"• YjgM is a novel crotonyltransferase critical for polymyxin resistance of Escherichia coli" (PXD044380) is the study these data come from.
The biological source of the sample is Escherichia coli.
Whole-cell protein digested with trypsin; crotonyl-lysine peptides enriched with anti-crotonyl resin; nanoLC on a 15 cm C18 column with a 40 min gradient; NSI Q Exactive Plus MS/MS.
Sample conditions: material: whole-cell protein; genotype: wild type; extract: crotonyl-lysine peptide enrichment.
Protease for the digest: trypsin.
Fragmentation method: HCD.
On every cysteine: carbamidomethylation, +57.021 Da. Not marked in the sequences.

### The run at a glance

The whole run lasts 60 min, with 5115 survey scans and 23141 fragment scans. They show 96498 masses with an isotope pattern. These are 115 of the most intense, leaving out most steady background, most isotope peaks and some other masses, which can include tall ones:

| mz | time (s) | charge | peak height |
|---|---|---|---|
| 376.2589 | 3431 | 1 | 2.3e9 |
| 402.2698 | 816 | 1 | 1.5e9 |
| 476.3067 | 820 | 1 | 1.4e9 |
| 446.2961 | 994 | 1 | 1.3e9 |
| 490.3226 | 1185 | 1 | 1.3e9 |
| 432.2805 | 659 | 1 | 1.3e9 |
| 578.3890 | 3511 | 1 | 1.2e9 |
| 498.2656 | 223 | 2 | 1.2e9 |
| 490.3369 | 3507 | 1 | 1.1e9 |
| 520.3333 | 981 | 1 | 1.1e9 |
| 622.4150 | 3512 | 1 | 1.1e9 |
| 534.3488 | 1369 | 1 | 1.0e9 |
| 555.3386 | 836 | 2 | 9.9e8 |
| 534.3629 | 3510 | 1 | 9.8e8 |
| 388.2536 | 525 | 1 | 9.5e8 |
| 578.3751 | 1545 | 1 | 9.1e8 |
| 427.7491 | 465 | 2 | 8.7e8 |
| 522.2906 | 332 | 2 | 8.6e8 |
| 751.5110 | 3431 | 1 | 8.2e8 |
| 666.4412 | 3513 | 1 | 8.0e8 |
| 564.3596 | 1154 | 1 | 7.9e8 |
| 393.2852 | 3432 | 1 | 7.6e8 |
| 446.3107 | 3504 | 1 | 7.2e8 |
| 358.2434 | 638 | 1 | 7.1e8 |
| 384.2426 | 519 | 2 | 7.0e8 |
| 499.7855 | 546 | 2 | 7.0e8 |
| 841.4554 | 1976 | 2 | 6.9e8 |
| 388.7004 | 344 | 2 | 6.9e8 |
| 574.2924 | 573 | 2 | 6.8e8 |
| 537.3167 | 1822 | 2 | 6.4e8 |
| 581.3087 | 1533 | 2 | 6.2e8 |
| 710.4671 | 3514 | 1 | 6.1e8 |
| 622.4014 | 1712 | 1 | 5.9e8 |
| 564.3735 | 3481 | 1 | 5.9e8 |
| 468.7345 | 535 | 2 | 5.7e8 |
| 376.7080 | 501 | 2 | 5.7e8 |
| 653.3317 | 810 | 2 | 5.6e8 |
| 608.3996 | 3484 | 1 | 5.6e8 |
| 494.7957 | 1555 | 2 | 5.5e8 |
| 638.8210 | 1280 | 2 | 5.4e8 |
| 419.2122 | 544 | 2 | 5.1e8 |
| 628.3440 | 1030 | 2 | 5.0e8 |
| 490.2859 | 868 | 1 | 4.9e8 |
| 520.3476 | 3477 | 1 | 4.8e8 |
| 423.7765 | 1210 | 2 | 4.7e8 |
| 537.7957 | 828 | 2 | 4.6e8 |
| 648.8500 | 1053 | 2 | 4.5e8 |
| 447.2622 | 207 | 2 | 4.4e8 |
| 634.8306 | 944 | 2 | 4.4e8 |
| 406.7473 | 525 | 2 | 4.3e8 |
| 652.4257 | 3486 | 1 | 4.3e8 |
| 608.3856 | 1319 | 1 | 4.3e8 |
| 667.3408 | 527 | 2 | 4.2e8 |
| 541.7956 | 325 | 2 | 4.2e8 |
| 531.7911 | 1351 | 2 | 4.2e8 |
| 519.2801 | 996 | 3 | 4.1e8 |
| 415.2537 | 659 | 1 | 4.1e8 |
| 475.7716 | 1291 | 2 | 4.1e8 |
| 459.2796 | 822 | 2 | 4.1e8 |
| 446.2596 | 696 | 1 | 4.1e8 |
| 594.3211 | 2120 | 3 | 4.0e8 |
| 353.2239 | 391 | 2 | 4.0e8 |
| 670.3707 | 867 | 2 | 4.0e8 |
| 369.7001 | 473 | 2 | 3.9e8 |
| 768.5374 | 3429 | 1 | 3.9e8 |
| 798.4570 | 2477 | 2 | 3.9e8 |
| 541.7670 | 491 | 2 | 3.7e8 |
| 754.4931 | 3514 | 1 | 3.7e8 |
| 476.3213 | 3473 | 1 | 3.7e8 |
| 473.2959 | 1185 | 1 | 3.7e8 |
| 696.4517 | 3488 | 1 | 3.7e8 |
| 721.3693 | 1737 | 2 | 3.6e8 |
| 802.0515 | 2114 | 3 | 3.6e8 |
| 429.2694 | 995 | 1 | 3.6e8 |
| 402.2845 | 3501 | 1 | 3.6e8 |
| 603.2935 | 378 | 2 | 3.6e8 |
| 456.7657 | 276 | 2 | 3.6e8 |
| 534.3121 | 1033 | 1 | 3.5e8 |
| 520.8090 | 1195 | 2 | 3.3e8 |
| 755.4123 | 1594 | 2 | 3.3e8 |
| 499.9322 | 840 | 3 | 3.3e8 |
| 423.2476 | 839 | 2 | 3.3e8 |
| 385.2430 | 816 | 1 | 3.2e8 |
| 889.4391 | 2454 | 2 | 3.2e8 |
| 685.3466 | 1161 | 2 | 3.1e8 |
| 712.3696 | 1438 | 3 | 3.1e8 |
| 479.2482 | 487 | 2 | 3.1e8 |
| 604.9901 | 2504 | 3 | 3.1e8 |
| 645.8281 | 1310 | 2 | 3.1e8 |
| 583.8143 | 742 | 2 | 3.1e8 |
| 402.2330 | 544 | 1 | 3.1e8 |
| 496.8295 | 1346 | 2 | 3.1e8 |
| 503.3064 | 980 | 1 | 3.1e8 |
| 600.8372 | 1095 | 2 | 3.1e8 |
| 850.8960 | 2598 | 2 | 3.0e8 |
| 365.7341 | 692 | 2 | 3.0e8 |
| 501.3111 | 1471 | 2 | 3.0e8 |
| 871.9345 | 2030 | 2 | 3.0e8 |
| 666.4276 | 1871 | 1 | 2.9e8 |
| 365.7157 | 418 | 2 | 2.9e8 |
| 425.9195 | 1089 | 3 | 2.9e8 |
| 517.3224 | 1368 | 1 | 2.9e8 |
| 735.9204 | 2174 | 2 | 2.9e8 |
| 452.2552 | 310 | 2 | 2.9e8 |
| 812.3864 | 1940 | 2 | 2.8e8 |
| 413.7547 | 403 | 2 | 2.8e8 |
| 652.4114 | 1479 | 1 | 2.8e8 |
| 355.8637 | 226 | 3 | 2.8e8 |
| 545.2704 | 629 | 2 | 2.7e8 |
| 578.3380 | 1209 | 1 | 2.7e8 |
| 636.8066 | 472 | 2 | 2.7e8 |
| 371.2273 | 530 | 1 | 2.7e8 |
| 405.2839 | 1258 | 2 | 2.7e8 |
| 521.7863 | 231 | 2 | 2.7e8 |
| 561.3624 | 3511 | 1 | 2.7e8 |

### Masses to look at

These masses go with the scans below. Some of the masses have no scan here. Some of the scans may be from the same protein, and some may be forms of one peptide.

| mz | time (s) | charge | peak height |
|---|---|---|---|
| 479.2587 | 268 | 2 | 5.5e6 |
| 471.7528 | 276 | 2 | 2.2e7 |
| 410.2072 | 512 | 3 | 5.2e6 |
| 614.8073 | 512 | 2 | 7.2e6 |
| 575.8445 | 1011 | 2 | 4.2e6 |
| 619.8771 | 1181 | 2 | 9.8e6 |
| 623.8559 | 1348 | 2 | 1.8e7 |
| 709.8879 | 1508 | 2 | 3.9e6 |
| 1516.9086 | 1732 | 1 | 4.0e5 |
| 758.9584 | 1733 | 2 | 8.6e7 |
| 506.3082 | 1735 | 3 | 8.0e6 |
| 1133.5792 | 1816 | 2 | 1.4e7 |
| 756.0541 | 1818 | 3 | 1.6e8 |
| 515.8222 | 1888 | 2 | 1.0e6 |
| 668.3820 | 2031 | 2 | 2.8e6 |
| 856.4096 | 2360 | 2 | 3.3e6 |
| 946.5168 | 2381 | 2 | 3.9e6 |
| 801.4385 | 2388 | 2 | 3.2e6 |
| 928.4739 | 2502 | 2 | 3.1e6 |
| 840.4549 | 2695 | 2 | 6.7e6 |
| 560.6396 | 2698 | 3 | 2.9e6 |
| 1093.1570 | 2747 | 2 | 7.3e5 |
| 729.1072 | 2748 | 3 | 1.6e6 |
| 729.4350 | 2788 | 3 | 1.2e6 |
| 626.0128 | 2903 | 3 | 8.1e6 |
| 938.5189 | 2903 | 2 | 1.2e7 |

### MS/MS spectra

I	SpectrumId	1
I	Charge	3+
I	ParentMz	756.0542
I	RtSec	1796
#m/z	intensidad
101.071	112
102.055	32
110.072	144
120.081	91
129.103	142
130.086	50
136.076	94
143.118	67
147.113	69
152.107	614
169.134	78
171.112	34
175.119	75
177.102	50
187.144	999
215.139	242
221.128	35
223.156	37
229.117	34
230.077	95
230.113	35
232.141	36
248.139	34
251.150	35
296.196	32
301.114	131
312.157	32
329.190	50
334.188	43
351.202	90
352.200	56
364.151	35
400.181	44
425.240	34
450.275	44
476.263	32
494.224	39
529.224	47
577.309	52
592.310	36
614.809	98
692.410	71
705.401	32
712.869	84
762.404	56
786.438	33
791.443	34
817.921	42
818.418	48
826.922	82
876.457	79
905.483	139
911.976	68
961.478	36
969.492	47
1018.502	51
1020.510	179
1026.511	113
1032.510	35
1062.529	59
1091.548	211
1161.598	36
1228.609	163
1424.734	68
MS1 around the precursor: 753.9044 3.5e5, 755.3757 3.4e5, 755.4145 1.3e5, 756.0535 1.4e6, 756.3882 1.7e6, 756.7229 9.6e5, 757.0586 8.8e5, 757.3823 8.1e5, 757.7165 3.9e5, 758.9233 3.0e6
Interpretation: TLNDAVEVK[Crotonyl]HADNTLTFGPR (99%)
Protein: Large ribosomal subunit protein uL6 (rplF, P0AG57)
Peaks accounted for: a2 at 187.14, b2 at 215.14, y10 at 1091.55, y9 at 1020.51, y11 at 1228.61, H immonium at 110.07, y8 at 905.48, internal-NDA at 301.11, y18^2 at 1026.51, y11^2 at 614.81, internal-ND at 230.08, F immonium at 120.08, y12^2 at 712.87, y14^2 at 826.92, y15^2 at 876.46, y1 at 175.12, y12 at 1424.73, y16^2 at 911.98, internal-AV-CO at 143.12, y13^2 at 762.40, y5 at 577.31, y3 at 329.19, y14-NH3^2 at 818.42, b17^2 at 969.49, internal-NDAV at 400.18, internal-K[Crotonyl]H at 334.19, y14-H2O^2 at 817.92, internal-EVK[Crotonyl] at 425.24, y7 at 791.44, internal-AV at 171.11, internal-VE at 229.12, E immonium at 102.06, y4 at 476.26, b3-NH3 at 312.16, internal-VK[Crotonyl] at 296.20

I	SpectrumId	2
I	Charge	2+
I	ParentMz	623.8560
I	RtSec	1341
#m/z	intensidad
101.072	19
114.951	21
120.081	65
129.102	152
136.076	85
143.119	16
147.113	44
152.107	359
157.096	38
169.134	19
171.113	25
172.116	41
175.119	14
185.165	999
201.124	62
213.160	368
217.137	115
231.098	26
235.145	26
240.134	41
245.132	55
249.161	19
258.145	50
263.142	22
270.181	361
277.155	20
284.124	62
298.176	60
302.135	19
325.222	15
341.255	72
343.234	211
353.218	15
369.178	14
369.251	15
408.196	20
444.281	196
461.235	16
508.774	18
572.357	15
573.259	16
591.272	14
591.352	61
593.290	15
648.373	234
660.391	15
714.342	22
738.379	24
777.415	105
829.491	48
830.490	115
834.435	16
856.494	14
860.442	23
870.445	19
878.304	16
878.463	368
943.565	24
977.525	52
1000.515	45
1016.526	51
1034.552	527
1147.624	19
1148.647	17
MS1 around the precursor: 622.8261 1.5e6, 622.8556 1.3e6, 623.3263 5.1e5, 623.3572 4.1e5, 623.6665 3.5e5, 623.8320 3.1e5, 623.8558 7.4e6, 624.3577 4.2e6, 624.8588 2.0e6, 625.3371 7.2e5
Interpretation: VIGVTEGFTK[Crotonyl]K (90%)
Protein: Large ribosomal subunit protein uL6 (rplF, P0AG57)
Peaks accounted for: a2 at 185.17, y9 at 1034.55, y7 at 878.46, b2 at 213.16, b3 at 270.18, y5 at 648.37, y2 at 343.23, y3 at 444.28, y1-H2O at 129.10, y6 at 777.42, a4 at 341.26, F immonium at 120.08, internal-VT at 201.12, y4 at 591.35, internal-TK[Crotonyl] at 298.18, y8 at 977.53, internal-GVT at 258.15, y1 at 147.11, internal-GVT-H2O at 240.13, internal-GV at 157.10, internal-TE at 231.10, internal-IG at 171.11, y7-H2O at 860.44, y10 at 1147.62, y9-H2O^2 at 508.77, internal-IG-CO at 143.12, y2-H2O at 325.22, b4 at 369.25

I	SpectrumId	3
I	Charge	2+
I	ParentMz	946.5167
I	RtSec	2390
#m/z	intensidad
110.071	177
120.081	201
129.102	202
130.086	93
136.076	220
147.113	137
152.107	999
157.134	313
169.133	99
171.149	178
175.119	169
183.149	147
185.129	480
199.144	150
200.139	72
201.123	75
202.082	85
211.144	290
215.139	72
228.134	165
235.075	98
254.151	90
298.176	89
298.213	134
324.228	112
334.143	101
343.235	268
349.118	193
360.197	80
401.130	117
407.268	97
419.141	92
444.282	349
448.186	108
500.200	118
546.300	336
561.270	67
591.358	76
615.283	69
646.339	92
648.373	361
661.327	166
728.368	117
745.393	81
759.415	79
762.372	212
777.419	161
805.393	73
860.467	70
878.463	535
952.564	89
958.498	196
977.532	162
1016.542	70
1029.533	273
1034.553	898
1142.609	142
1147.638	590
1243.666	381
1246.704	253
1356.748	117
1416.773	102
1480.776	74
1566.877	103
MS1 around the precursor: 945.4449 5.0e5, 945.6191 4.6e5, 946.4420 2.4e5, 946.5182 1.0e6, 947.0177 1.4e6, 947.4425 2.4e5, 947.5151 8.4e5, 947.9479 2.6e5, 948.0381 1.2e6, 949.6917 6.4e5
Relative to scan 2, the neutral mass is about 645.32 Da heavier. Shared peaks include that scan's y2, y3, y5, y6, y7, y8, y9 and y10.
Interpretation: ALLNSM[Oxidation]VIGVTEGFTK[Crotonyl]K (99%)
Protein: Large ribosomal subunit protein uL6 (rplF, P0AG57)
Peaks accounted for: y9 at 1034.55, y10 at 1147.64, y7 at 878.46, b2 at 185.13, y5 at 648.37, y3 at 444.28, a2 at 157.13, y2 at 343.24, y11 at 1246.70, y1-H2O at 129.10, F immonium at 120.08, internal-NSM[Oxidation] at 349.12, internal-LN at 228.13, y8 at 977.53, y6 at 777.42, y1 at 147.11, b3 at 298.21, b7-NH3 at 728.37, internal-NSM[Oxidation]V at 448.19, y13-CH4SO at 1416.77, internal-SM[Oxidation]V at 334.14, internal-SM[Oxidation] at 235.08, y1-NH3 at 130.09, internal-TK[Crotonyl] at 298.18, internal-NS at 202.08, b7 at 745.39, internal-M[Oxidation]VI at 360.20, internal-VT at 201.12, y13 at 1480.78, internal-LN-CO at 200.14, y9-H2O at 1016.54

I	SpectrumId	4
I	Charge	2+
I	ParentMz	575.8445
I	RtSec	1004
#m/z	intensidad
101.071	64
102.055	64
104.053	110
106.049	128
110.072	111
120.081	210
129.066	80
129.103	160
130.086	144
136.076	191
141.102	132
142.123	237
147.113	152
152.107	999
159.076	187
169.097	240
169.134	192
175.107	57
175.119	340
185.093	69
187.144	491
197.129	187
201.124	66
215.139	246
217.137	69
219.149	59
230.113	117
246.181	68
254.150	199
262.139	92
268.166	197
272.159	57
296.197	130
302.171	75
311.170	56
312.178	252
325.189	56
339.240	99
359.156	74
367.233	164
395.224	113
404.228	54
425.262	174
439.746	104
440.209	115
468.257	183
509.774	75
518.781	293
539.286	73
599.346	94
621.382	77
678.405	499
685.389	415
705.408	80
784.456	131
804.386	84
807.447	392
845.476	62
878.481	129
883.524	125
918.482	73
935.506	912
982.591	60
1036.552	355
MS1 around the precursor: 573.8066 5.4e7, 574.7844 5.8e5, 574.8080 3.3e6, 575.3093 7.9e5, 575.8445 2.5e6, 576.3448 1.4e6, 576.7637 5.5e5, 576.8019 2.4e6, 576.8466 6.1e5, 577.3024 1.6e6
Interpretation: APVVVPAGVDVK (99%)
Protein: Large ribosomal subunit protein uL6 (rplF, P0AG57)
Peaks accounted for: y7 at 685.39, b2 at 169.10, b3 at 268.17, b4 at 367.23, y1-H2O at 129.10, y1 at 147.11, y1-NH3 at 130.09, a2 at 141.10, y8 at 784.46, y9 at 883.52, a4 at 339.24, y2 at 246.18, y10 at 982.59

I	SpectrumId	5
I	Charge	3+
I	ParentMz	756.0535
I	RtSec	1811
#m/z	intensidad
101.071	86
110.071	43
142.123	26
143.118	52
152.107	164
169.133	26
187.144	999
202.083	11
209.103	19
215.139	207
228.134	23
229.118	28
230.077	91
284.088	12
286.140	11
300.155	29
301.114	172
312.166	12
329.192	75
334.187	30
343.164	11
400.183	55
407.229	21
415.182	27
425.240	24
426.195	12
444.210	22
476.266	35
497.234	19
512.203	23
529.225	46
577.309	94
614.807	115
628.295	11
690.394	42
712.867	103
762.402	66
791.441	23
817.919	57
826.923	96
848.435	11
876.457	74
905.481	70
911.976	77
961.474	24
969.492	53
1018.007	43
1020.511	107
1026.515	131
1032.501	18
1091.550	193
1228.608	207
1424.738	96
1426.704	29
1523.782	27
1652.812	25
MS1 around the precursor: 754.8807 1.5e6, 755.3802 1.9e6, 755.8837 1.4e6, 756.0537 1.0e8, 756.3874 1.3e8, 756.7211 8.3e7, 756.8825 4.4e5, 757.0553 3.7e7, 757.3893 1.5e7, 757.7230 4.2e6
The same precursor as scan 1 and at about the same time. Recurring here: that scan's y11^2, y12, y12^2, y13^2, y14^2, y15^2, y16^2 and y18^2.
Interpretation: TLNDAVEVK[Crotonyl]HADNTLTFGPR (99%)
Protein: Large ribosomal subunit protein uL6 (rplF, P0AG57)
Peaks accounted for: a2 at 187.14, y11 at 1228.61, b2 at 215.14, y10 at 1091.55, internal-NDA at 301.11, y18^2 at 1026.52, y11^2 at 614.81, y9 at 1020.51, y12^2 at 712.87, y12 at 1424.74, y14^2 at 826.92, y5 at 577.31, internal-ND at 230.08, y16^2 at 911.98, y3 at 329.19, y15^2 at 876.46, y8 at 905.48, y13^2 at 762.40, y14-H2O^2 at 817.92, internal-NDAV at 400.18, b17^2 at 969.49, y18-NH3^2 at 1018.01, H immonium at 110.07, y6 at 690.39, y4 at 476.27, internal-K[Crotonyl]H at 334.19, internal-AVE at 300.16, internal-VE at 229.12, internal-DAVE at 415.18, internal-EVK[Crotonyl] at 425.24, y7 at 791.44, internal-LN at 228.13, b4 at 444.21, internal-EVK[Crotonyl]-H2O at 407.23, internal-HA at 209.10, b5-H2O at 497.23, b4-H2O at 426.20, y3-NH3 at 312.17, internal-DAV at 286.14, internal-ND-CO at 202.08, internal-LND at 343.16

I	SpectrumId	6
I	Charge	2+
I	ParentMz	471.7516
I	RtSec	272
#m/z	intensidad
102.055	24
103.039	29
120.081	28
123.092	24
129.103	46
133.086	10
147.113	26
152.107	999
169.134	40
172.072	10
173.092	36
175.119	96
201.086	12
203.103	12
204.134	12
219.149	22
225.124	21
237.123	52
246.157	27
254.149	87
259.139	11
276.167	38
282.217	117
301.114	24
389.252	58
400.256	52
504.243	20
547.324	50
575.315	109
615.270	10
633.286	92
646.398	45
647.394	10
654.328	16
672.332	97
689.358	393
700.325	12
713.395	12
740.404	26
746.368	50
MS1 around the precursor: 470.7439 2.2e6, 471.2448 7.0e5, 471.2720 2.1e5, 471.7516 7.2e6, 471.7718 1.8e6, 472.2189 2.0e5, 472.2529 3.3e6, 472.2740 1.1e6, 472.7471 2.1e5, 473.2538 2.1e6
Interpretation: GK[Crotonyl]NGELTR (80%) / anything else (20%)
Protein: Large ribosomal subunit protein uL6 (rplF, P0AG57), if the peptide is right
Peaks accounted for: y6 at 689.36, y5 at 575.32, y6-NH3 at 672.33, y1 at 175.12, b2 at 254.15, y3 at 389.25, b2-NH3 at 237.12, y2 at 276.17, E immonium at 102.06, internal-NGE at 301.11, y2-NH3 at 259.14

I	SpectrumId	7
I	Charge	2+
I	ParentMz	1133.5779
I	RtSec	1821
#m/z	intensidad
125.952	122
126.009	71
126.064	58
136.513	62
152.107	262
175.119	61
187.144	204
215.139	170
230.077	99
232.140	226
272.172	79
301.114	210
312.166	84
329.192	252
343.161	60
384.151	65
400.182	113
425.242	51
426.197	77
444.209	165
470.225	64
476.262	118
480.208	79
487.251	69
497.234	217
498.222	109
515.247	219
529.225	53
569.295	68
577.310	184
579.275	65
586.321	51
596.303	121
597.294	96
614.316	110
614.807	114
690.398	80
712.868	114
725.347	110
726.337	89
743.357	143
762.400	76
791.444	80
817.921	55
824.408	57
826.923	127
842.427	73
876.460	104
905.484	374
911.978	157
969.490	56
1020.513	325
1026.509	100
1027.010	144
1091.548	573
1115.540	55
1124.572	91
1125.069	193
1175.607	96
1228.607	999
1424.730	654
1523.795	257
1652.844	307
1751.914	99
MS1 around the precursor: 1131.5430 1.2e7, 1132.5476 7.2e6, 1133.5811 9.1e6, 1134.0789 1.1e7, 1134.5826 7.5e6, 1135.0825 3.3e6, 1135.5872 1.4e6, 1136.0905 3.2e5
The same neutral mass as scan 1, at another charge and at about the same time. Shared peaks include that scan's y11^2, y12, y12^2, y13^2, y14^2, y15^2, y16^2 and y18^2.
Interpretation: TLNDAVEVK[Crotonyl]HADNTLTFGPR (99%)
Protein: Large ribosomal subunit protein uL6 (rplF, P0AG57)
Peaks accounted for: y11 at 1228.61, y12 at 1424.73, y10 at 1091.55, y8 at 905.48, y9 at 1020.51, y14 at 1652.84, y13 at 1523.80, y3 at 329.19, b5 at 515.25, b5-H2O at 497.23, internal-NDA at 301.11, a2 at 187.14, precursor-NH3^2 at 1125.07, y5 at 577.31, b2 at 215.14, b4 at 444.21, y16^2 at 911.98, y18^2 13C at 1027.01, b7 at 743.36, y14^2 at 826.92, b6-H2O at 596.30, y4 at 476.26, y11^2 at 614.81, y12^2 at 712.87, internal-NDAV at 400.18, b6 at 614.32, b7-H2O at 725.35, b5-NH3 at 498.22, y15^2 at 876.46, y18^2 at 1026.51, y15 at 1751.91, internal-ND at 230.08, b10 at 1175.61, b6-NH3 at 597.29, precursor-H2O^2 at 1124.57, b7-NH3 at 726.34, y3-NH3 at 312.17, y6 at 690.40, y7 at 791.44, y2 at 272.17, b4-H2O at 426.20, y13^2 at 762.40, b8 at 842.43, a5 at 487.25, y1 at 175.12, internal-LND at 343.16, b8-H2O at 824.41, b17^2 at 969.49, y14-H2O^2 at 817.92, a6 at 586.32, internal-EVK[Crotonyl] at 425.24

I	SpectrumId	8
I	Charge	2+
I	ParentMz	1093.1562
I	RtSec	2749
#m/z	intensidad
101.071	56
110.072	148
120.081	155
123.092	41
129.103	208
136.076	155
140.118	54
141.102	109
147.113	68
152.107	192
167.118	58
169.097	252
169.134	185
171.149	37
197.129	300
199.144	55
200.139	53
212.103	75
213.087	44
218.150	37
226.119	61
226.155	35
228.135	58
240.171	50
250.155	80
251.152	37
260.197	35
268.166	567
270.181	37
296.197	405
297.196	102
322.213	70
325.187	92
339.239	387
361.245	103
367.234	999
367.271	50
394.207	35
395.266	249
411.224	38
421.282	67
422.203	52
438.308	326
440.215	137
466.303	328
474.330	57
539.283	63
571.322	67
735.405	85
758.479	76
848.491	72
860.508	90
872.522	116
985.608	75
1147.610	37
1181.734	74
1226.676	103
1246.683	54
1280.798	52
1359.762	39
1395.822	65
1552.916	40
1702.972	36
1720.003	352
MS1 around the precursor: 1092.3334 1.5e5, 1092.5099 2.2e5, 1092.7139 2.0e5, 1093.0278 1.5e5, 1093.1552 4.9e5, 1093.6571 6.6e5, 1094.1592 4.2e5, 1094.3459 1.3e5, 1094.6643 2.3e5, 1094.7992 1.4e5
Against scan 4, this peptide measures about 1034.62 Da heavier. Shared peaks include that scan's b2, b3, b4 and y1. Shifted by that mass: scan 4's y2 to 1280.80 (y11 here), y7 to 1720.00 (y16 here).
Interpretation: APVVVPAGVDVK[Crotonyl]INGQVITIK (99%)
Protein: Large ribosomal subunit protein uL6 (rplF, P0AG57)
Peaks accounted for: b4 at 367.23, b3 at 268.17, internal-VK[Crotonyl] at 296.20, a4 at 339.24, y16 at 1720.00, b5 at 466.30, a5 at 438.31, internal-PV at 197.13, b2 at 169.10, internal-PVVV at 395.27, y1-H2O at 129.10, internal-PV-CO at 169.13, internal-PAGVD at 440.22, y8 at 872.52, a2 at 141.10, y3 at 361.25, internal-VPAG at 325.19, y16^2 at 860.51, b3-H2O at 250.16, y7 at 758.48, y9 at 985.61, y10 at 1181.73, y1 at 147.11, y12 at 1395.82, internal-PAGVDV at 539.28, internal-PAG at 226.12, internal-IN at 228.14, y4 at 474.33, Q immonium at 101.07, internal-VV at 199.14, internal-IN-CO at 200.14, y11 at 1280.80, a3 at 240.17, internal-DVK[Crotonyl] at 411.22, internal-VV-CO at 171.15, y16-NH3 at 1702.97, y2 at 260.20

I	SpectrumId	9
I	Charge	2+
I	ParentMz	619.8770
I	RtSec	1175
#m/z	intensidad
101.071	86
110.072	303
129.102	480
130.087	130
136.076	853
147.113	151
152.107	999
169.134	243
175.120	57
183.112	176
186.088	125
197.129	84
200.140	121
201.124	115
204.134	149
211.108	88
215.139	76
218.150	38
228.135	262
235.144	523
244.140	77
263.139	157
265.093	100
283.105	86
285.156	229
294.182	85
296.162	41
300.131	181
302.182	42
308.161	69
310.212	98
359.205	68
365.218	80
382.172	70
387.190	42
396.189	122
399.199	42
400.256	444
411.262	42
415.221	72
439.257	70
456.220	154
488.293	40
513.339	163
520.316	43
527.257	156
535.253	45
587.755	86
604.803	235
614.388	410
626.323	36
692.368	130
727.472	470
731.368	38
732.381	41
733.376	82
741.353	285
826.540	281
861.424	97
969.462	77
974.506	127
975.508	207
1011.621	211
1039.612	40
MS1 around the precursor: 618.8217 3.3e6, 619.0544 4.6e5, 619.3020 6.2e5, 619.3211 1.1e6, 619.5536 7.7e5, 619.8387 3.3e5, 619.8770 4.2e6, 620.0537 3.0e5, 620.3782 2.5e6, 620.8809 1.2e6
Interpretation: INGQVITIK[Crotonyl]GK (99%)
Protein: Large ribosomal subunit protein uL6 (rplF, P0AG57)
Peaks accounted for: y1-H2O at 129.10, y6 at 727.47, y3 at 400.26, y5 at 614.39, y7 at 826.54, b2 at 228.14, b3 at 285.16, y9 at 1011.62, internal-NGQ at 300.13, y4 at 513.34, y1 at 147.11, y2 at 204.13, y1-NH3 at 130.09, b4-NH3 at 396.19, a2 at 200.14, b2-NH3 at 211.11, Q immonium at 101.07, internal-NGQV at 399.20, internal-TIK[Crotonyl] at 411.26

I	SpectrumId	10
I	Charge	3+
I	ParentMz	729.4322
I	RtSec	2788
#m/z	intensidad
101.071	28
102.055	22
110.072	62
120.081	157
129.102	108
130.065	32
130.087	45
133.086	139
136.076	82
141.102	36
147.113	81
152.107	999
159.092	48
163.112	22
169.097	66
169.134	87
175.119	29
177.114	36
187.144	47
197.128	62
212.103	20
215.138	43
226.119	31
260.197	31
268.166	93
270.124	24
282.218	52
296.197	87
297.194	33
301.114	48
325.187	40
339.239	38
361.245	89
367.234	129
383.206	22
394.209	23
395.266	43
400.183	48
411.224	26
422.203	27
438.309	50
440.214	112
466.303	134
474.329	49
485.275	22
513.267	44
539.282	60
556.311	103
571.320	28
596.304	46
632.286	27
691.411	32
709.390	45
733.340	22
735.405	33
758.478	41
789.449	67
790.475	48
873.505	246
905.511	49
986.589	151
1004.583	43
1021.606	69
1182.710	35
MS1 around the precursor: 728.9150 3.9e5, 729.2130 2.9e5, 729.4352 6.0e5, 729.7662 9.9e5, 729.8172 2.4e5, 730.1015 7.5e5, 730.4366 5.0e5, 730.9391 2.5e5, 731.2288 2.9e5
Relative to scan 8, this peptide measures about 0.98 Da heavier. The peaks in common include scan 8's b3, b4, b5, y1, y2, y3, y4 and y7. Moved by the same mass: that scan's y8 to 873.51, y9 to 986.59, y10 to 1182.71.
Interpretation: APVVVPAGVDVK[Crotonyl]IN[Deamidated]GQVITIK (90%)
Protein: Large ribosomal subunit protein uL6 (rplF, P0AG57)
Peaks accounted for: y8 at 873.51, y9 at 986.59, b5 at 466.30, b4 at 367.23, internal-PAGVD at 440.21, y1-H2O at 129.10, b3 at 268.17, y3 at 361.25, internal-PVV at 296.20, y1 at 147.11, b2 at 169.10, internal-PAGVDV at 539.28, a5 at 438.31, y4 at 474.33, b10 at 905.51, internal-N[Deamidated]GQV at 400.18, b9 at 790.48, internal-N[Deamidated]GQ at 301.11, y1-NH3 at 130.09, b11 at 1004.58, internal-PVVV at 395.27, y7 at 758.48, internal-VPAG at 325.19, a4 at 339.24, a2 at 141.10, y10 at 1182.71, b8 at 691.41, y2 at 260.20, internal-PAG at 226.12, Q immonium at 101.07, internal-DVK[Crotonyl] at 411.22

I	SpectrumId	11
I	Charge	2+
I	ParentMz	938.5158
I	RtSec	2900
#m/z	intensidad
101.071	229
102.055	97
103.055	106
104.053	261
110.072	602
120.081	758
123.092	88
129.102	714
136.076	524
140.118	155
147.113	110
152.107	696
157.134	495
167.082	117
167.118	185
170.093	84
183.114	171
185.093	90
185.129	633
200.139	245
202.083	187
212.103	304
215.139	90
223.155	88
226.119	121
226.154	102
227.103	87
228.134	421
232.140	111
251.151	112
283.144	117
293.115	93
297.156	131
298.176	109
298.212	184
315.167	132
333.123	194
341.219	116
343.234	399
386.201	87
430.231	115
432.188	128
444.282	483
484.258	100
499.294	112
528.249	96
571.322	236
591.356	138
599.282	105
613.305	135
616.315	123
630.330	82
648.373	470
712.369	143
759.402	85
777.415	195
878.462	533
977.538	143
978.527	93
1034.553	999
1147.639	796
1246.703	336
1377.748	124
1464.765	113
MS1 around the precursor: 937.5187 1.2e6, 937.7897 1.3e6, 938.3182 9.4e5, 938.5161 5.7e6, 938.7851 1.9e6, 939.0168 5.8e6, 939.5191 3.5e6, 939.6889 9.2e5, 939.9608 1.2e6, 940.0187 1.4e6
Compared with scan 3, this peptide measures about 16.00 Da lighter. The peaks in common include scan 3's y3, y5, y6, y7, y8, y9, y10 and y11.
Interpretation: ALLNSMVIGVTEGFTK[Crotonyl]K (98%)
Protein: Large ribosomal subunit protein uL6 (rplF, P0AG57)
Peaks accounted for: y9 at 1034.55, y10 at 1147.64, F immonium at 120.08, y1-H2O at 129.10, b2 at 185.13, y7 at 878.46, a2 at 157.13, y3 at 444.28, y5 at 648.37, internal-LN at 228.13, y2 at 343.23, y11 at 1246.70, M immonium at 104.05, internal-LN-CO at 200.14, y6 at 777.42, internal-NSM at 333.12, internal-NS at 202.08, b2-H2O at 167.12, b3 at 298.21, y8 at 977.54, b7-NH3 at 712.37, y4 at 591.36, b6-NH3 at 613.31, internal-LNS at 315.17, internal-LNS-H2O at 297.16, y12 at 1377.75, internal-LLN at 341.22, b5 at 499.29, y1 at 147.11, internal-TK[Crotonyl] at 298.18, E immonium at 102.06, y6-H2O at 759.40, b6 at 630.33

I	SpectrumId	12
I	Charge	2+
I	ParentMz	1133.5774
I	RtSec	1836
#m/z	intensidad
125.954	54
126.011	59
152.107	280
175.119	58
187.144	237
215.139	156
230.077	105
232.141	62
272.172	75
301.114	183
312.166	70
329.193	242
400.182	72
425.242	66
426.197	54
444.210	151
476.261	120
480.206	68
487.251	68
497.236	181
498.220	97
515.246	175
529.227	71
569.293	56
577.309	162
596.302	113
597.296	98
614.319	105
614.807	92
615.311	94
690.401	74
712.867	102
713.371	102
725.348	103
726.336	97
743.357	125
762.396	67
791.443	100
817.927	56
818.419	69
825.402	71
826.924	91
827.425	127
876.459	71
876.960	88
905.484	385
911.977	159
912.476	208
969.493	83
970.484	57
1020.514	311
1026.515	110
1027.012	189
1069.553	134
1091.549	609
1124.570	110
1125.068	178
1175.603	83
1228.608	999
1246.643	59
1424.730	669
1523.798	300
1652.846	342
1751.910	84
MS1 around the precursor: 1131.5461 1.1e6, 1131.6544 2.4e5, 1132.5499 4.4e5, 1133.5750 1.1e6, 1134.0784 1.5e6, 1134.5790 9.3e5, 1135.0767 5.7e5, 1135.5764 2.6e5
Same neutral mass as scan 1, at another charge. Shared peaks include that scan's y11^2, y12, y12^2, y13^2, y14^2, y15^2, y16^2 and y18^2.
Interpretation: TLNDAVEVK[Crotonyl]HADNTLTFGPR (99%)
Protein: Large ribosomal subunit protein uL6 (rplF, P0AG57)
Peaks accounted for: y11 at 1228.61, y12 at 1424.73, y10 at 1091.55, y8 at 905.48, y14 at 1652.85, y9 at 1020.51, y13 at 1523.80, y3 at 329.19, a2 at 187.14, y16^2 13C at 912.48, y18^2 13C at 1027.01, internal-NDA at 301.11, b5-H2O at 497.24, precursor-NH3^2 at 1125.07, b5 at 515.25, y5 at 577.31, y16^2 at 911.98, b2 at 215.14, b4 at 444.21, y14^2 13C at 827.43, b7 at 743.36, y4 at 476.26, b6-H2O at 596.30, precursor-H2O^2 at 1124.57, y18^2 at 1026.52, b6 at 614.32, internal-ND at 230.08, b7-H2O at 725.35, y12^2 13C at 713.37, y12^2 at 712.87, y7 at 791.44, b5-NH3 at 498.22, b7-NH3 at 726.34, b11-NH3^2 at 615.31, y11^2 at 614.81, y14^2 at 826.92, y15^2 13C at 876.96, y15 at 1751.91, b10 at 1175.60, b17^2 at 969.49, y2 at 272.17, y6 at 690.40, internal-NDAV at 400.18, y15^2 at 876.46, b8-NH3 at 825.40, y3-NH3 at 312.17, y14-NH3^2 at 818.42, a5 at 487.25, y13^2 at 762.40, internal-EVK[Crotonyl] at 425.24, b11 at 1246.64, y1 at 175.12, b4-H2O at 426.20

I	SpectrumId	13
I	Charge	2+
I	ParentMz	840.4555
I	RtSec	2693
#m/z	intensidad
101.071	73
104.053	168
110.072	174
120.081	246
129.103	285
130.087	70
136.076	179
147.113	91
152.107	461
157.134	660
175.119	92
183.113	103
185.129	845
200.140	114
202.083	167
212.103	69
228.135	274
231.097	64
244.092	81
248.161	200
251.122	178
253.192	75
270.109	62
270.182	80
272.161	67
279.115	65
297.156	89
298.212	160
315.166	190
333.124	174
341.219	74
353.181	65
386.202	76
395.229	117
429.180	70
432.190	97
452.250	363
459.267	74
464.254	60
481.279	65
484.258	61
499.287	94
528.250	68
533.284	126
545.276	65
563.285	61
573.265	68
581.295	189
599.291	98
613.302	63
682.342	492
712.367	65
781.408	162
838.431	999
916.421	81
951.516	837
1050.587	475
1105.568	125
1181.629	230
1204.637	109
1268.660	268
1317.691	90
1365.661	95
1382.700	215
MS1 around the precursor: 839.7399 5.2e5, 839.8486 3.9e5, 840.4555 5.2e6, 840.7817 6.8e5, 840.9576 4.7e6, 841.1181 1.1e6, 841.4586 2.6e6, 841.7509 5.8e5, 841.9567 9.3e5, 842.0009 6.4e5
Relative to scan 11, the neutral mass is about 196.12 Da lighter. The peaks in common include scan 11's b2, b3, b5 and y1. Moved by the same mass: scan 11's y3 to 248.16 (y2 here), y4 to 395.23 (y3 here), y5 to 452.25 (y4 here), y6 to 581.30 (y5 here), y7 to 682.34 (y6 here).
Interpretation: ALLNSMVIGVTEGFTK (99%)
Protein: Large ribosomal subunit protein uL6 (rplF, P0AG57)
Peaks accounted for: y8 at 838.43, b2 at 185.13, y9 at 951.52, a2 at 157.13, y6 at 682.34, y10 at 1050.59, y4 at 452.25, y1-H2O at 129.10, internal-LN at 228.14, y12 at 1268.66, F immonium at 120.08, y11 at 1181.63, y13 at 1382.70, y2 at 248.16, internal-LNS at 315.17, y5 at 581.30, internal-NSM at 333.12, M immonium at 104.05, internal-NS at 202.08, y7 at 781.41, b3 at 298.21, y3 at 395.23, internal-LN-CO at 200.14, internal-NSMV at 432.19, y13-NH3 at 1365.66, b5 at 499.29, y1 at 147.11, internal-LNS-H2O at 297.16, internal-VIG at 270.18, internal-LLN at 341.22, y1-NH3 at 130.09, b5-H2O at 481.28, b7-NH3 at 712.37, internal-TE at 231.10, b6-NH3 at 613.30, y5-H2O at 563.29

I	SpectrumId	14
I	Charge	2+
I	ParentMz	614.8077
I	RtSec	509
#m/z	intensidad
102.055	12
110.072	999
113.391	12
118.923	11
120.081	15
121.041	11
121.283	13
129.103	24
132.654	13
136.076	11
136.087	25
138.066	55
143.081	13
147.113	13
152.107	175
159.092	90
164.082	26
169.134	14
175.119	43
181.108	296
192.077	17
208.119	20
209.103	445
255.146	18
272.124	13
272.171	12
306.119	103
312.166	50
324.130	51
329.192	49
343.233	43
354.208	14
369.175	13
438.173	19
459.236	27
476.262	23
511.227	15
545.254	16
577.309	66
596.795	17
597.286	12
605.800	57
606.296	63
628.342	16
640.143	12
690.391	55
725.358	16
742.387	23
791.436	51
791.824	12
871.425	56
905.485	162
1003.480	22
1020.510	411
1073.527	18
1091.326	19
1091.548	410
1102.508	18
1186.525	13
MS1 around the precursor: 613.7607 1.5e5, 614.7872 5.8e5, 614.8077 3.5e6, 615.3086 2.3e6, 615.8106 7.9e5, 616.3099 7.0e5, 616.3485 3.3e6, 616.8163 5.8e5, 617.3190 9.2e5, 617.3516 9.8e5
Compared with scan 5, this peptide measures about 1037.54 Da lighter. The peaks in common include scan 5's y3, y4, y5, y6, y7, y8, y9 and y10.
Interpretation: HADNTLTFGPR (99%)
Protein: Large ribosomal subunit protein uL6 (rplF, P0AG57)
Peaks accounted for: H immonium at 110.07, b2 at 209.10, y9 at 1020.51, y10 at 1091.55, a2 at 181.11, y8 at 905.49, b3-H2O at 306.12, y5 at 577.31, precursor-NH3^2 at 606.30, precursor-H2O^2 at 605.80, y6 at 690.39, y7 at 791.44, b3 at 324.13, y3-NH3 at 312.17, y3 at 329.19, y1 at 175.12, y4-NH3 at 459.24, y4 at 476.26, y9-NH3 at 1003.48, b4 at 438.17, y2-NH3 at 255.15, F immonium at 120.08, y2 at 272.17

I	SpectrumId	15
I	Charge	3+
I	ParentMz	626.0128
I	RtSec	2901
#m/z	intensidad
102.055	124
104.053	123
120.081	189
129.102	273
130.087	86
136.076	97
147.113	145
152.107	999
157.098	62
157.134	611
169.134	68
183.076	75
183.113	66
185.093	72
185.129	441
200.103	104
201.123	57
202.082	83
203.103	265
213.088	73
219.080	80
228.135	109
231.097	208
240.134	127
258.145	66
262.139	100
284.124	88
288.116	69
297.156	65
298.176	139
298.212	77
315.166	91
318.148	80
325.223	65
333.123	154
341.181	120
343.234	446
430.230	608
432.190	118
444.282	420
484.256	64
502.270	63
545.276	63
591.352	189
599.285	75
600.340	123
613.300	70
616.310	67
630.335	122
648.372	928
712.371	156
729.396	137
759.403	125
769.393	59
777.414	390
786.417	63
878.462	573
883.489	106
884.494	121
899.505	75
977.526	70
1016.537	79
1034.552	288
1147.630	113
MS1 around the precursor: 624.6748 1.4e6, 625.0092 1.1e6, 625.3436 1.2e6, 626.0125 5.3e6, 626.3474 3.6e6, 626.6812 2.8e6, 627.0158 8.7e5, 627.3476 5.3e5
Same neutral mass as scan 11, in a different charge state and at about the same time. Recurring here: scan 11's y3, y4, y5, y6, y7, y8, y9 and y10.
Interpretation: ALLNSMVIGVTEGFTK[Crotonyl]K (99%)
Protein: Large ribosomal subunit protein uL6 (rplF, P0AG57)
Peaks accounted for: y5 at 648.37, a2 at 157.13, y7 at 878.46, y2 at 343.23, b2 at 185.13, y3 at 444.28, y6 at 777.41, y9 at 1034.55, y1-H2O at 129.10, internal-TE-CO at 203.10, internal-TE at 231.10, F immonium at 120.08, y4 at 591.35, b7-NH3 at 712.37, internal-NSM at 333.12, y1 at 147.11, internal-TK[Crotonyl] at 298.18, b7 at 729.40, internal-GVT-H2O at 240.13, y6-H2O at 759.40, E immonium at 102.06, M immonium at 104.05, internal-NSMV at 432.19, y10 at 1147.63, internal-LN at 228.14, internal-LNS at 315.17, y1-NH3 at 130.09, internal-NS at 202.08, internal-SM at 219.08, internal-SMV at 318.15, y9-H2O at 1016.54, b3 at 298.21, b9 at 899.51, internal-TE-H2O at 213.09, y8 at 977.53, b6-NH3 at 613.30, internal-TEG at 288.12, internal-VT-H2O at 183.11, internal-GVT at 258.15, internal-LNS-H2O at 297.16, y2-H2O at 325.22, internal-GV at 157.10, internal-VT at 201.12

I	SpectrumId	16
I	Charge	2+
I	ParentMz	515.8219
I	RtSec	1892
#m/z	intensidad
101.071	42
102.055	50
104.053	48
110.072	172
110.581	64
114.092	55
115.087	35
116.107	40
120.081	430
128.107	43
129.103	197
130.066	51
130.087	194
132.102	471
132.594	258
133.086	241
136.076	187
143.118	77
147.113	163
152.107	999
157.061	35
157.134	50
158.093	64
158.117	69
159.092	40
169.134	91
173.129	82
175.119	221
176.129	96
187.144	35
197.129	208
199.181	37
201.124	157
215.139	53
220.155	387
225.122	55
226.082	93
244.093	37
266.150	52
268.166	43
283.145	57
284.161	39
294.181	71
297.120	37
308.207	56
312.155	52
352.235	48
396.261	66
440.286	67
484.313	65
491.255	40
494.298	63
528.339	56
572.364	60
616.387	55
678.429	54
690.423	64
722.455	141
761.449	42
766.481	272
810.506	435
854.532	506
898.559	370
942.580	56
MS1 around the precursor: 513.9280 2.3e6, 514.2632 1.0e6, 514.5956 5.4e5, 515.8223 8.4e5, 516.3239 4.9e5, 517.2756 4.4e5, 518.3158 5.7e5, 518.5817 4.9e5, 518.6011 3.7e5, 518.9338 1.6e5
Interpretation: no confident match

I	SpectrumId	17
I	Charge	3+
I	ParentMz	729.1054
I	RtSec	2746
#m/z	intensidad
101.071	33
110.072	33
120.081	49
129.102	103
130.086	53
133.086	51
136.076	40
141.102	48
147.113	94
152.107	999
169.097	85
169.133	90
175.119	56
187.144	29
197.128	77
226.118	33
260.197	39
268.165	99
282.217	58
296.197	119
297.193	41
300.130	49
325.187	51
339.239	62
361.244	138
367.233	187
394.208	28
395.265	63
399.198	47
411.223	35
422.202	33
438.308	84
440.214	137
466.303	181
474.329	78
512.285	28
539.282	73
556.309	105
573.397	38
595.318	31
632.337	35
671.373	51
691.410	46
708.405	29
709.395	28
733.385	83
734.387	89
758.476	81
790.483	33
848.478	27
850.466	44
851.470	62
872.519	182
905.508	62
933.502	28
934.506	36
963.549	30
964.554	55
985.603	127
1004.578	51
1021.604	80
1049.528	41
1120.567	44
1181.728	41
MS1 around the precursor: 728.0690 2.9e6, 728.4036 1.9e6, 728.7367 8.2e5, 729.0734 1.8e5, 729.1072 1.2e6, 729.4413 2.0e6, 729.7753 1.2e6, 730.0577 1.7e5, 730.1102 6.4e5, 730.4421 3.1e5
Same neutral mass as scan 8, in a different charge state and at about the same time. Recurring here: that scan's y1, y2, y3, y4, y7, y8, y9 and y10.
Interpretation: APVVVPAGVDVK[Crotonyl]INGQVITIK (99%)
Protein: Large ribosomal subunit protein uL6 (rplF, P0AG57)
Peaks accounted for: b4 at 367.23, y8 at 872.52, b5 at 466.30, y3 at 361.24, internal-PAGVD at 440.21, y9 at 985.60, internal-PVV at 296.20, y1-H2O at 129.10, b3 at 268.17, y1 at 147.11, b2 at 169.10, a5 at 438.31, y7 at 758.48, y4 at 474.33, internal-PAGVDV at 539.28, internal-PVVV at 395.27, b10 at 905.51, a4 at 339.24, y1-NH3 at 130.09, internal-VPAG at 325.19, b11 at 1004.58, internal-NGQ at 300.13, a2 at 141.10, internal-NGQV at 399.20, b8 at 691.41, y10 at 1181.73, y2 at 260.20, y5 at 573.40, internal-DVK[Crotonyl] at 411.22, internal-PAG at 226.12, b9 at 790.48, Q immonium at 101.07, b19^2 at 963.55

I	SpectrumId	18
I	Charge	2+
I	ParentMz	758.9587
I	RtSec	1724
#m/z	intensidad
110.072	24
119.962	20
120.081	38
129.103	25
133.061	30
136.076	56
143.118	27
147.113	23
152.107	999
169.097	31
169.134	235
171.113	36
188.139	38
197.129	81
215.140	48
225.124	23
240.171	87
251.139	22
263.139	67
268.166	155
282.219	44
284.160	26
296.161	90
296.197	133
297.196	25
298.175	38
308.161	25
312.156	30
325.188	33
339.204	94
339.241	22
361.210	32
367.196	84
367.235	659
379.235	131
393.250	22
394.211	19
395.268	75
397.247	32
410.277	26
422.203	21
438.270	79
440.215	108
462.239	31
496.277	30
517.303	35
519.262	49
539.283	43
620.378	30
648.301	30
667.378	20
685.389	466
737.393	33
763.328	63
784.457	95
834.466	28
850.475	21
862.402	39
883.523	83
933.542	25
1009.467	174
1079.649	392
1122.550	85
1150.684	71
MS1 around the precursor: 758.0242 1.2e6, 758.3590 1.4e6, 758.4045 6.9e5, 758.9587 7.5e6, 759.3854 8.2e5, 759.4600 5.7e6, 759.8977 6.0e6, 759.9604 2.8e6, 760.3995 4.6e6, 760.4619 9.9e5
Compared with scan 4, this peptide measures about 366.23 Da heavier. Recurring here: that scan's y1, y7, y8 and y9.
Interpretation: VAK[Crotonyl]APVVVPAGVDVK (99%)
Protein: Large ribosomal subunit protein uL6 (rplF, P0AG57)
Peaks accounted for: b3 at 367.24, y7 at 685.39, y11 at 1079.65, internal-APV at 268.17, internal-PVV at 296.20, internal-PAGVD at 440.22, y8 at 784.46, internal-AK[Crotonyl]A at 339.20, y9 at 883.52, b4 at 438.27, internal-PVVV at 395.27, y12 at 1150.68, internal-PAGVDV at 539.28, b2 at 171.11, y5 at 517.30, internal-VPAG at 325.19, y3 at 361.21, a2 at 143.12, a4 at 410.28, y1-H2O at 129.10, y1 at 147.11, a3 at 339.24, y7-H2O at 667.38

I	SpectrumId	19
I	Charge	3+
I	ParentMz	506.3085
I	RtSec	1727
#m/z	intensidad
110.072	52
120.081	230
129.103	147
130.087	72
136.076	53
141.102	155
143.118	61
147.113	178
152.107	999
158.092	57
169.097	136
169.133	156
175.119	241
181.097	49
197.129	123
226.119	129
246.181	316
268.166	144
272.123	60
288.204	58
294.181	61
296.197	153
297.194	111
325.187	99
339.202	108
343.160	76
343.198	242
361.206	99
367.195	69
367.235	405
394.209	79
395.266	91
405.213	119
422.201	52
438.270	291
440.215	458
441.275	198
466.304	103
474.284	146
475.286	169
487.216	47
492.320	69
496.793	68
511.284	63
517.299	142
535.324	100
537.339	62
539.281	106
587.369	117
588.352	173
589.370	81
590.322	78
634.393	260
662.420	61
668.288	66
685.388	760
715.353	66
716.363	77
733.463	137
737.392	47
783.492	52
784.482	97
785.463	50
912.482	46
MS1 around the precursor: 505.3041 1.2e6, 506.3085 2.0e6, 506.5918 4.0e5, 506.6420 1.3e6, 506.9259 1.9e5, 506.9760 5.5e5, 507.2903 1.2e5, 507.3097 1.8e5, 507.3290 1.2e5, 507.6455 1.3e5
The same neutral mass as scan 18, in a different charge state and at about the same time. The peaks in common include scan 18's b3, b4, y1, y3, y5 and y7.
Interpretation: VAK[Crotonyl]APVVVPAGVDVK (99%)
Protein: Large ribosomal subunit protein uL6 (rplF, P0AG57)
Peaks accounted for: y7 at 685.39, internal-PAGVD at 440.22, b3 at 367.24, y2 at 246.18, b4 at 438.27, b6 at 634.39, y7^2 at 343.20, y1 at 147.11, internal-PVV at 296.20, y1-H2O at 129.10, b5^2 at 268.17, y5 at 517.30, b7 at 733.46, internal-PAG at 226.12, internal-AK[Crotonyl]A at 339.20, internal-PAGVDV at 539.28, b5 at 535.32, y3 at 361.21, internal-VPAG at 325.19, internal-PVVV at 395.27, internal-AGVD at 343.16, y1-NH3 at 130.09, internal-PVVVP at 492.32, a2 at 143.12, internal-GVD at 272.12

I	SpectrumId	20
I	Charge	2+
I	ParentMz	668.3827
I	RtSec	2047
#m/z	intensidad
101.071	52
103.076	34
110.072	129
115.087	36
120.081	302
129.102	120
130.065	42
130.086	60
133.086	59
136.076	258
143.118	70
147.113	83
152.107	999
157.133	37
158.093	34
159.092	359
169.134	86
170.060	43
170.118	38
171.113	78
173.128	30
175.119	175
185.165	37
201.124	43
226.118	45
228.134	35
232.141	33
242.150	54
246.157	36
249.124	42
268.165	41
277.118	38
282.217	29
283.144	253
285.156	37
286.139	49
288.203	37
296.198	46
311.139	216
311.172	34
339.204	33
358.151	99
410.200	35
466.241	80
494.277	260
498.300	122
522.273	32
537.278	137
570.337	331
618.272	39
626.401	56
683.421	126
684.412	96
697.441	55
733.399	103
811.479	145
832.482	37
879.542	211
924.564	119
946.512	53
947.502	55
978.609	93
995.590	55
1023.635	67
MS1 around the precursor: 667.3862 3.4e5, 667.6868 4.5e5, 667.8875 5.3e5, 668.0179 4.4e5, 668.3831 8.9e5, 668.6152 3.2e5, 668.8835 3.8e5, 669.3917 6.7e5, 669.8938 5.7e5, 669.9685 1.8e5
Interpretation: GNWVK[Crotonyl]IPQIGR (99%)
Protein: UDP-3-O-(3-hydroxymyristoyl)glucosamine N-acyltransferase (lpxD, P65323)
Peaks accounted for: W immonium at 159.09, y5 at 570.34, y7 at 879.54, y1 at 175.12, y6 at 683.42, b3 at 358.15, y8 at 978.61, Q immonium at 101.07, y1-NH3 at 158.09, y2 at 232.14, internal-IPQ at 339.20

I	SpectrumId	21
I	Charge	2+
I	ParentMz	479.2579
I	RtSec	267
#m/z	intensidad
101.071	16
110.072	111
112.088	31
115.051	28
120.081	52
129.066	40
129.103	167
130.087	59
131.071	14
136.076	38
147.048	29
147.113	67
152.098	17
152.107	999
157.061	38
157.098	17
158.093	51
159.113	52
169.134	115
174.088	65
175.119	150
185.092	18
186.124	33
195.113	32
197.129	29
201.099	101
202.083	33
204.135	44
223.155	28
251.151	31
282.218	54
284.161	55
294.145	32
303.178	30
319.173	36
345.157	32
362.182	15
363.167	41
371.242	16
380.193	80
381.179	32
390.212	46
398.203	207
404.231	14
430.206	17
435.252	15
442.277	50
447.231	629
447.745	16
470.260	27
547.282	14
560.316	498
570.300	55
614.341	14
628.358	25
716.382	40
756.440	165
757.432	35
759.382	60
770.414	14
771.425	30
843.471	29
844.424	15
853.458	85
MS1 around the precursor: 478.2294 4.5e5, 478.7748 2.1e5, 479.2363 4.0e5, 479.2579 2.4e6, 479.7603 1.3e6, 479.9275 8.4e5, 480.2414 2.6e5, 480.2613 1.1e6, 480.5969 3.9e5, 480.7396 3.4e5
Interpretation: NSK[Crotonyl]IGAGSR (99%)
Protein: UDP-3-O-(3-hydroxymyristoyl)glucosamine N-acyltransferase (lpxD, P65323)
Peaks accounted for: y5 at 447.23, y6 at 560.32, b3 at 398.20, y7 at 756.44, y1 at 175.12, b3-H2O at 380.19, a2 at 174.09, internal-SK[Crotonyl] at 284.16, y1-NH3 at 158.09, y4 at 390.21, internal-GA at 129.07, y3 at 319.17, b2 at 202.08, b3-NH3 at 381.18, R-NH3 immonium at 112.09, y8 at 843.47, y5-NH3 at 430.21, internal-GA-CO at 101.07

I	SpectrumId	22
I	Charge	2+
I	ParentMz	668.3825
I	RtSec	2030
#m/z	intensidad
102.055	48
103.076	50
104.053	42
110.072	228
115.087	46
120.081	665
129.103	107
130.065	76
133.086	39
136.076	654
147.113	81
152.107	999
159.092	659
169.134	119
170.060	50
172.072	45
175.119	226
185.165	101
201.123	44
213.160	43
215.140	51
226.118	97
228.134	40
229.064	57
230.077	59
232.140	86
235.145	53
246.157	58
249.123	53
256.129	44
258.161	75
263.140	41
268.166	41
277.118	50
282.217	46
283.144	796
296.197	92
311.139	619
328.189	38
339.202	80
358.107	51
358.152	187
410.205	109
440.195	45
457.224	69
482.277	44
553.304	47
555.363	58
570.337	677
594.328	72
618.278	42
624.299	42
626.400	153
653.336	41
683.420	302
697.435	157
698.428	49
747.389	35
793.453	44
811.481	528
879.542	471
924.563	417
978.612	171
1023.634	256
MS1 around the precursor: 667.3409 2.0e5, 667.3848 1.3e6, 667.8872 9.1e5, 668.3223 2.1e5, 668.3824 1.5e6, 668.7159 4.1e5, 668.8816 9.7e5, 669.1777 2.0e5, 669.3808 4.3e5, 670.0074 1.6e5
Same precursor as scan 20 and at about the same time. The peaks in common include that scan's b3, y1, y2, y5, y6, y7 and y8.
Interpretation: GNWVK[Crotonyl]IPQIGR (99%)
Protein: UDP-3-O-(3-hydroxymyristoyl)glucosamine N-acyltransferase (lpxD, P65323)
Peaks accounted for: y5 at 570.34, W immonium at 159.09, y7 at 879.54, y6 at 683.42, y1 at 175.12, b3 at 358.15, y8 at 978.61, y2 at 232.14, internal-IPQ at 339.20, b4 at 457.22, b2 at 172.07, b4-NH3 at 440.20, internal-WVK[Crotonyl] at 482.28, b5 at 653.34

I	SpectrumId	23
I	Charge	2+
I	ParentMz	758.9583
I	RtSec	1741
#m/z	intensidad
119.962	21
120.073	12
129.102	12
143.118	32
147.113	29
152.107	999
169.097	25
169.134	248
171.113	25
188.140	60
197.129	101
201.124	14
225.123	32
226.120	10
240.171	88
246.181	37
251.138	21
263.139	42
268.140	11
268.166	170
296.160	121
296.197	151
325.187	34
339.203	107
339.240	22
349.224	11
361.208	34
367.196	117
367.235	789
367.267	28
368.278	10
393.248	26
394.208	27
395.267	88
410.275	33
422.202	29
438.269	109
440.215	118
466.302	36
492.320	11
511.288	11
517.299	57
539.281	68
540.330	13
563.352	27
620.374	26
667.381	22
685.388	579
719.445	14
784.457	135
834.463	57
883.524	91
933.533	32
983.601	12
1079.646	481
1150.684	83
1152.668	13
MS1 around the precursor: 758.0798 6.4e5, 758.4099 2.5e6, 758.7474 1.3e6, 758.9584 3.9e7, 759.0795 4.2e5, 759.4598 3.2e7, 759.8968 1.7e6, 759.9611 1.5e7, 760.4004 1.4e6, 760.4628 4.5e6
The same precursor as scan 18 and at about the same time. The peaks in common include scan 18's y1, y3, y5, y7, y8, y9, y11 and y12.
Interpretation: VAK[Crotonyl]APVVVPAGVDVK (99%)
Protein: Large ribosomal subunit protein uL6 (rplF, P0AG57)
Peaks accounted for: b3 at 367.24, y7 at 685.39, y11 at 1079.65, internal-PV-CO at 169.13, internal-AK[Crotonyl] at 268.17, internal-PVV at 296.20, y8 at 784.46, internal-PAGVD at 440.22, b4 at 438.27, internal-AK[Crotonyl]A at 339.20, internal-PV at 197.13, y9 at 883.52, internal-AK[Crotonyl]-CO at 240.17, internal-PVVV at 395.27, y12 at 1150.68, internal-PAGVDV at 539.28, y5 at 517.30, y2 at 246.18, internal-VPAG at 325.19, y3 at 361.21, a4 at 410.28, a2 at 143.12, y1 at 147.11, internal-PVVVPA at 563.35, b2 at 171.11, internal-AP at 169.10, y7-H2O at 667.38, a3 at 339.24, y11^2 at 540.33, b10-NH3 at 983.60, y1-H2O at 129.10, b3-H2O at 349.22, internal-PVVVP at 492.32, internal-PAG at 226.12

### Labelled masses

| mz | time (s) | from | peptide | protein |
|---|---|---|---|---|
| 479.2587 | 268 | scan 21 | NSK[Crotonyl]IGAGSR | lpxD |
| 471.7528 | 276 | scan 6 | GK[Crotonyl]NGELTR (uncertain) | rplF, if the peptide is right |
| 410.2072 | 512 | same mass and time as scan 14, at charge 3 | HADNTLTFGPR | rplF |
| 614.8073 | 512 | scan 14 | HADNTLTFGPR | rplF |
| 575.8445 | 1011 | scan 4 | APVVVPAGVDVK | rplF |
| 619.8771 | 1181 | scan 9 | INGQVITIK[Crotonyl]GK | rplF |
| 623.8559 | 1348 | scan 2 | VIGVTEGFTK[Crotonyl]K | rplF |
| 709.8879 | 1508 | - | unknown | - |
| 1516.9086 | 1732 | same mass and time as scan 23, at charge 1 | VAK[Crotonyl]APVVVPAGVDVK | rplF |
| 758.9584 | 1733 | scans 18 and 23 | VAK[Crotonyl]APVVVPAGVDVK | rplF |
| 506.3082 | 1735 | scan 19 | VAK[Crotonyl]APVVVPAGVDVK | rplF |
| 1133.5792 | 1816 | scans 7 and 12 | TLNDAVEVK[Crotonyl]HADNTLTFGPR | rplF |
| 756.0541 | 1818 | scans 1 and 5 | TLNDAVEVK[Crotonyl]HADNTLTFGPR | rplF |
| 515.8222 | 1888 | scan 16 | unknown | - |
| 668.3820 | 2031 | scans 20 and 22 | GNWVK[Crotonyl]IPQIGR | lpxD |
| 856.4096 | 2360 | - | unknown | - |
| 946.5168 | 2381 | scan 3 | ALLNSM[Oxidation]VIGVTEGFTK[Crotonyl]K | rplF |
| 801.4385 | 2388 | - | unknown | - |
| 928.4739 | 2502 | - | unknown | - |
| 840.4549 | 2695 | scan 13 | ALLNSMVIGVTEGFTK | rplF |
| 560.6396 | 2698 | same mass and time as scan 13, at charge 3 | ALLNSMVIGVTEGFTK | rplF |
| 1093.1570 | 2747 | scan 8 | APVVVPAGVDVK[Crotonyl]INGQVITIK | rplF |
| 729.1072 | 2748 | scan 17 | APVVVPAGVDVK[Crotonyl]INGQVITIK | rplF |
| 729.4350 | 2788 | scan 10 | APVVVPAGVDVK[Crotonyl]IN[Deamidated]GQVITIK | rplF |
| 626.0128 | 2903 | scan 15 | ALLNSMVIGVTEGFTK[Crotonyl]K | rplF |
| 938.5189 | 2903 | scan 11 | ALLNSMVIGVTEGFTK[Crotonyl]K | rplF |

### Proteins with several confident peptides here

- Scans 1, 2, 3, 4, 5, 7, 8, 9, 10, 11, 12, 13, 14, 15, 17, 18, 19 and 23: 9 peptides of Large ribosomal subunit protein uL6 (rplF, P0AG57). These scans cover residues 4-29, 36-55 and 70-86 of its 177 residues. Scan 6 may belong here too.
- Scans 20, 21 and 22: 2 peptides of UDP-3-O-(3-hydroxymyristoyl)glucosamine N-acyltransferase (lpxD, P65323). These scans cover residues 145-153 and 190-200 of its 341 residues.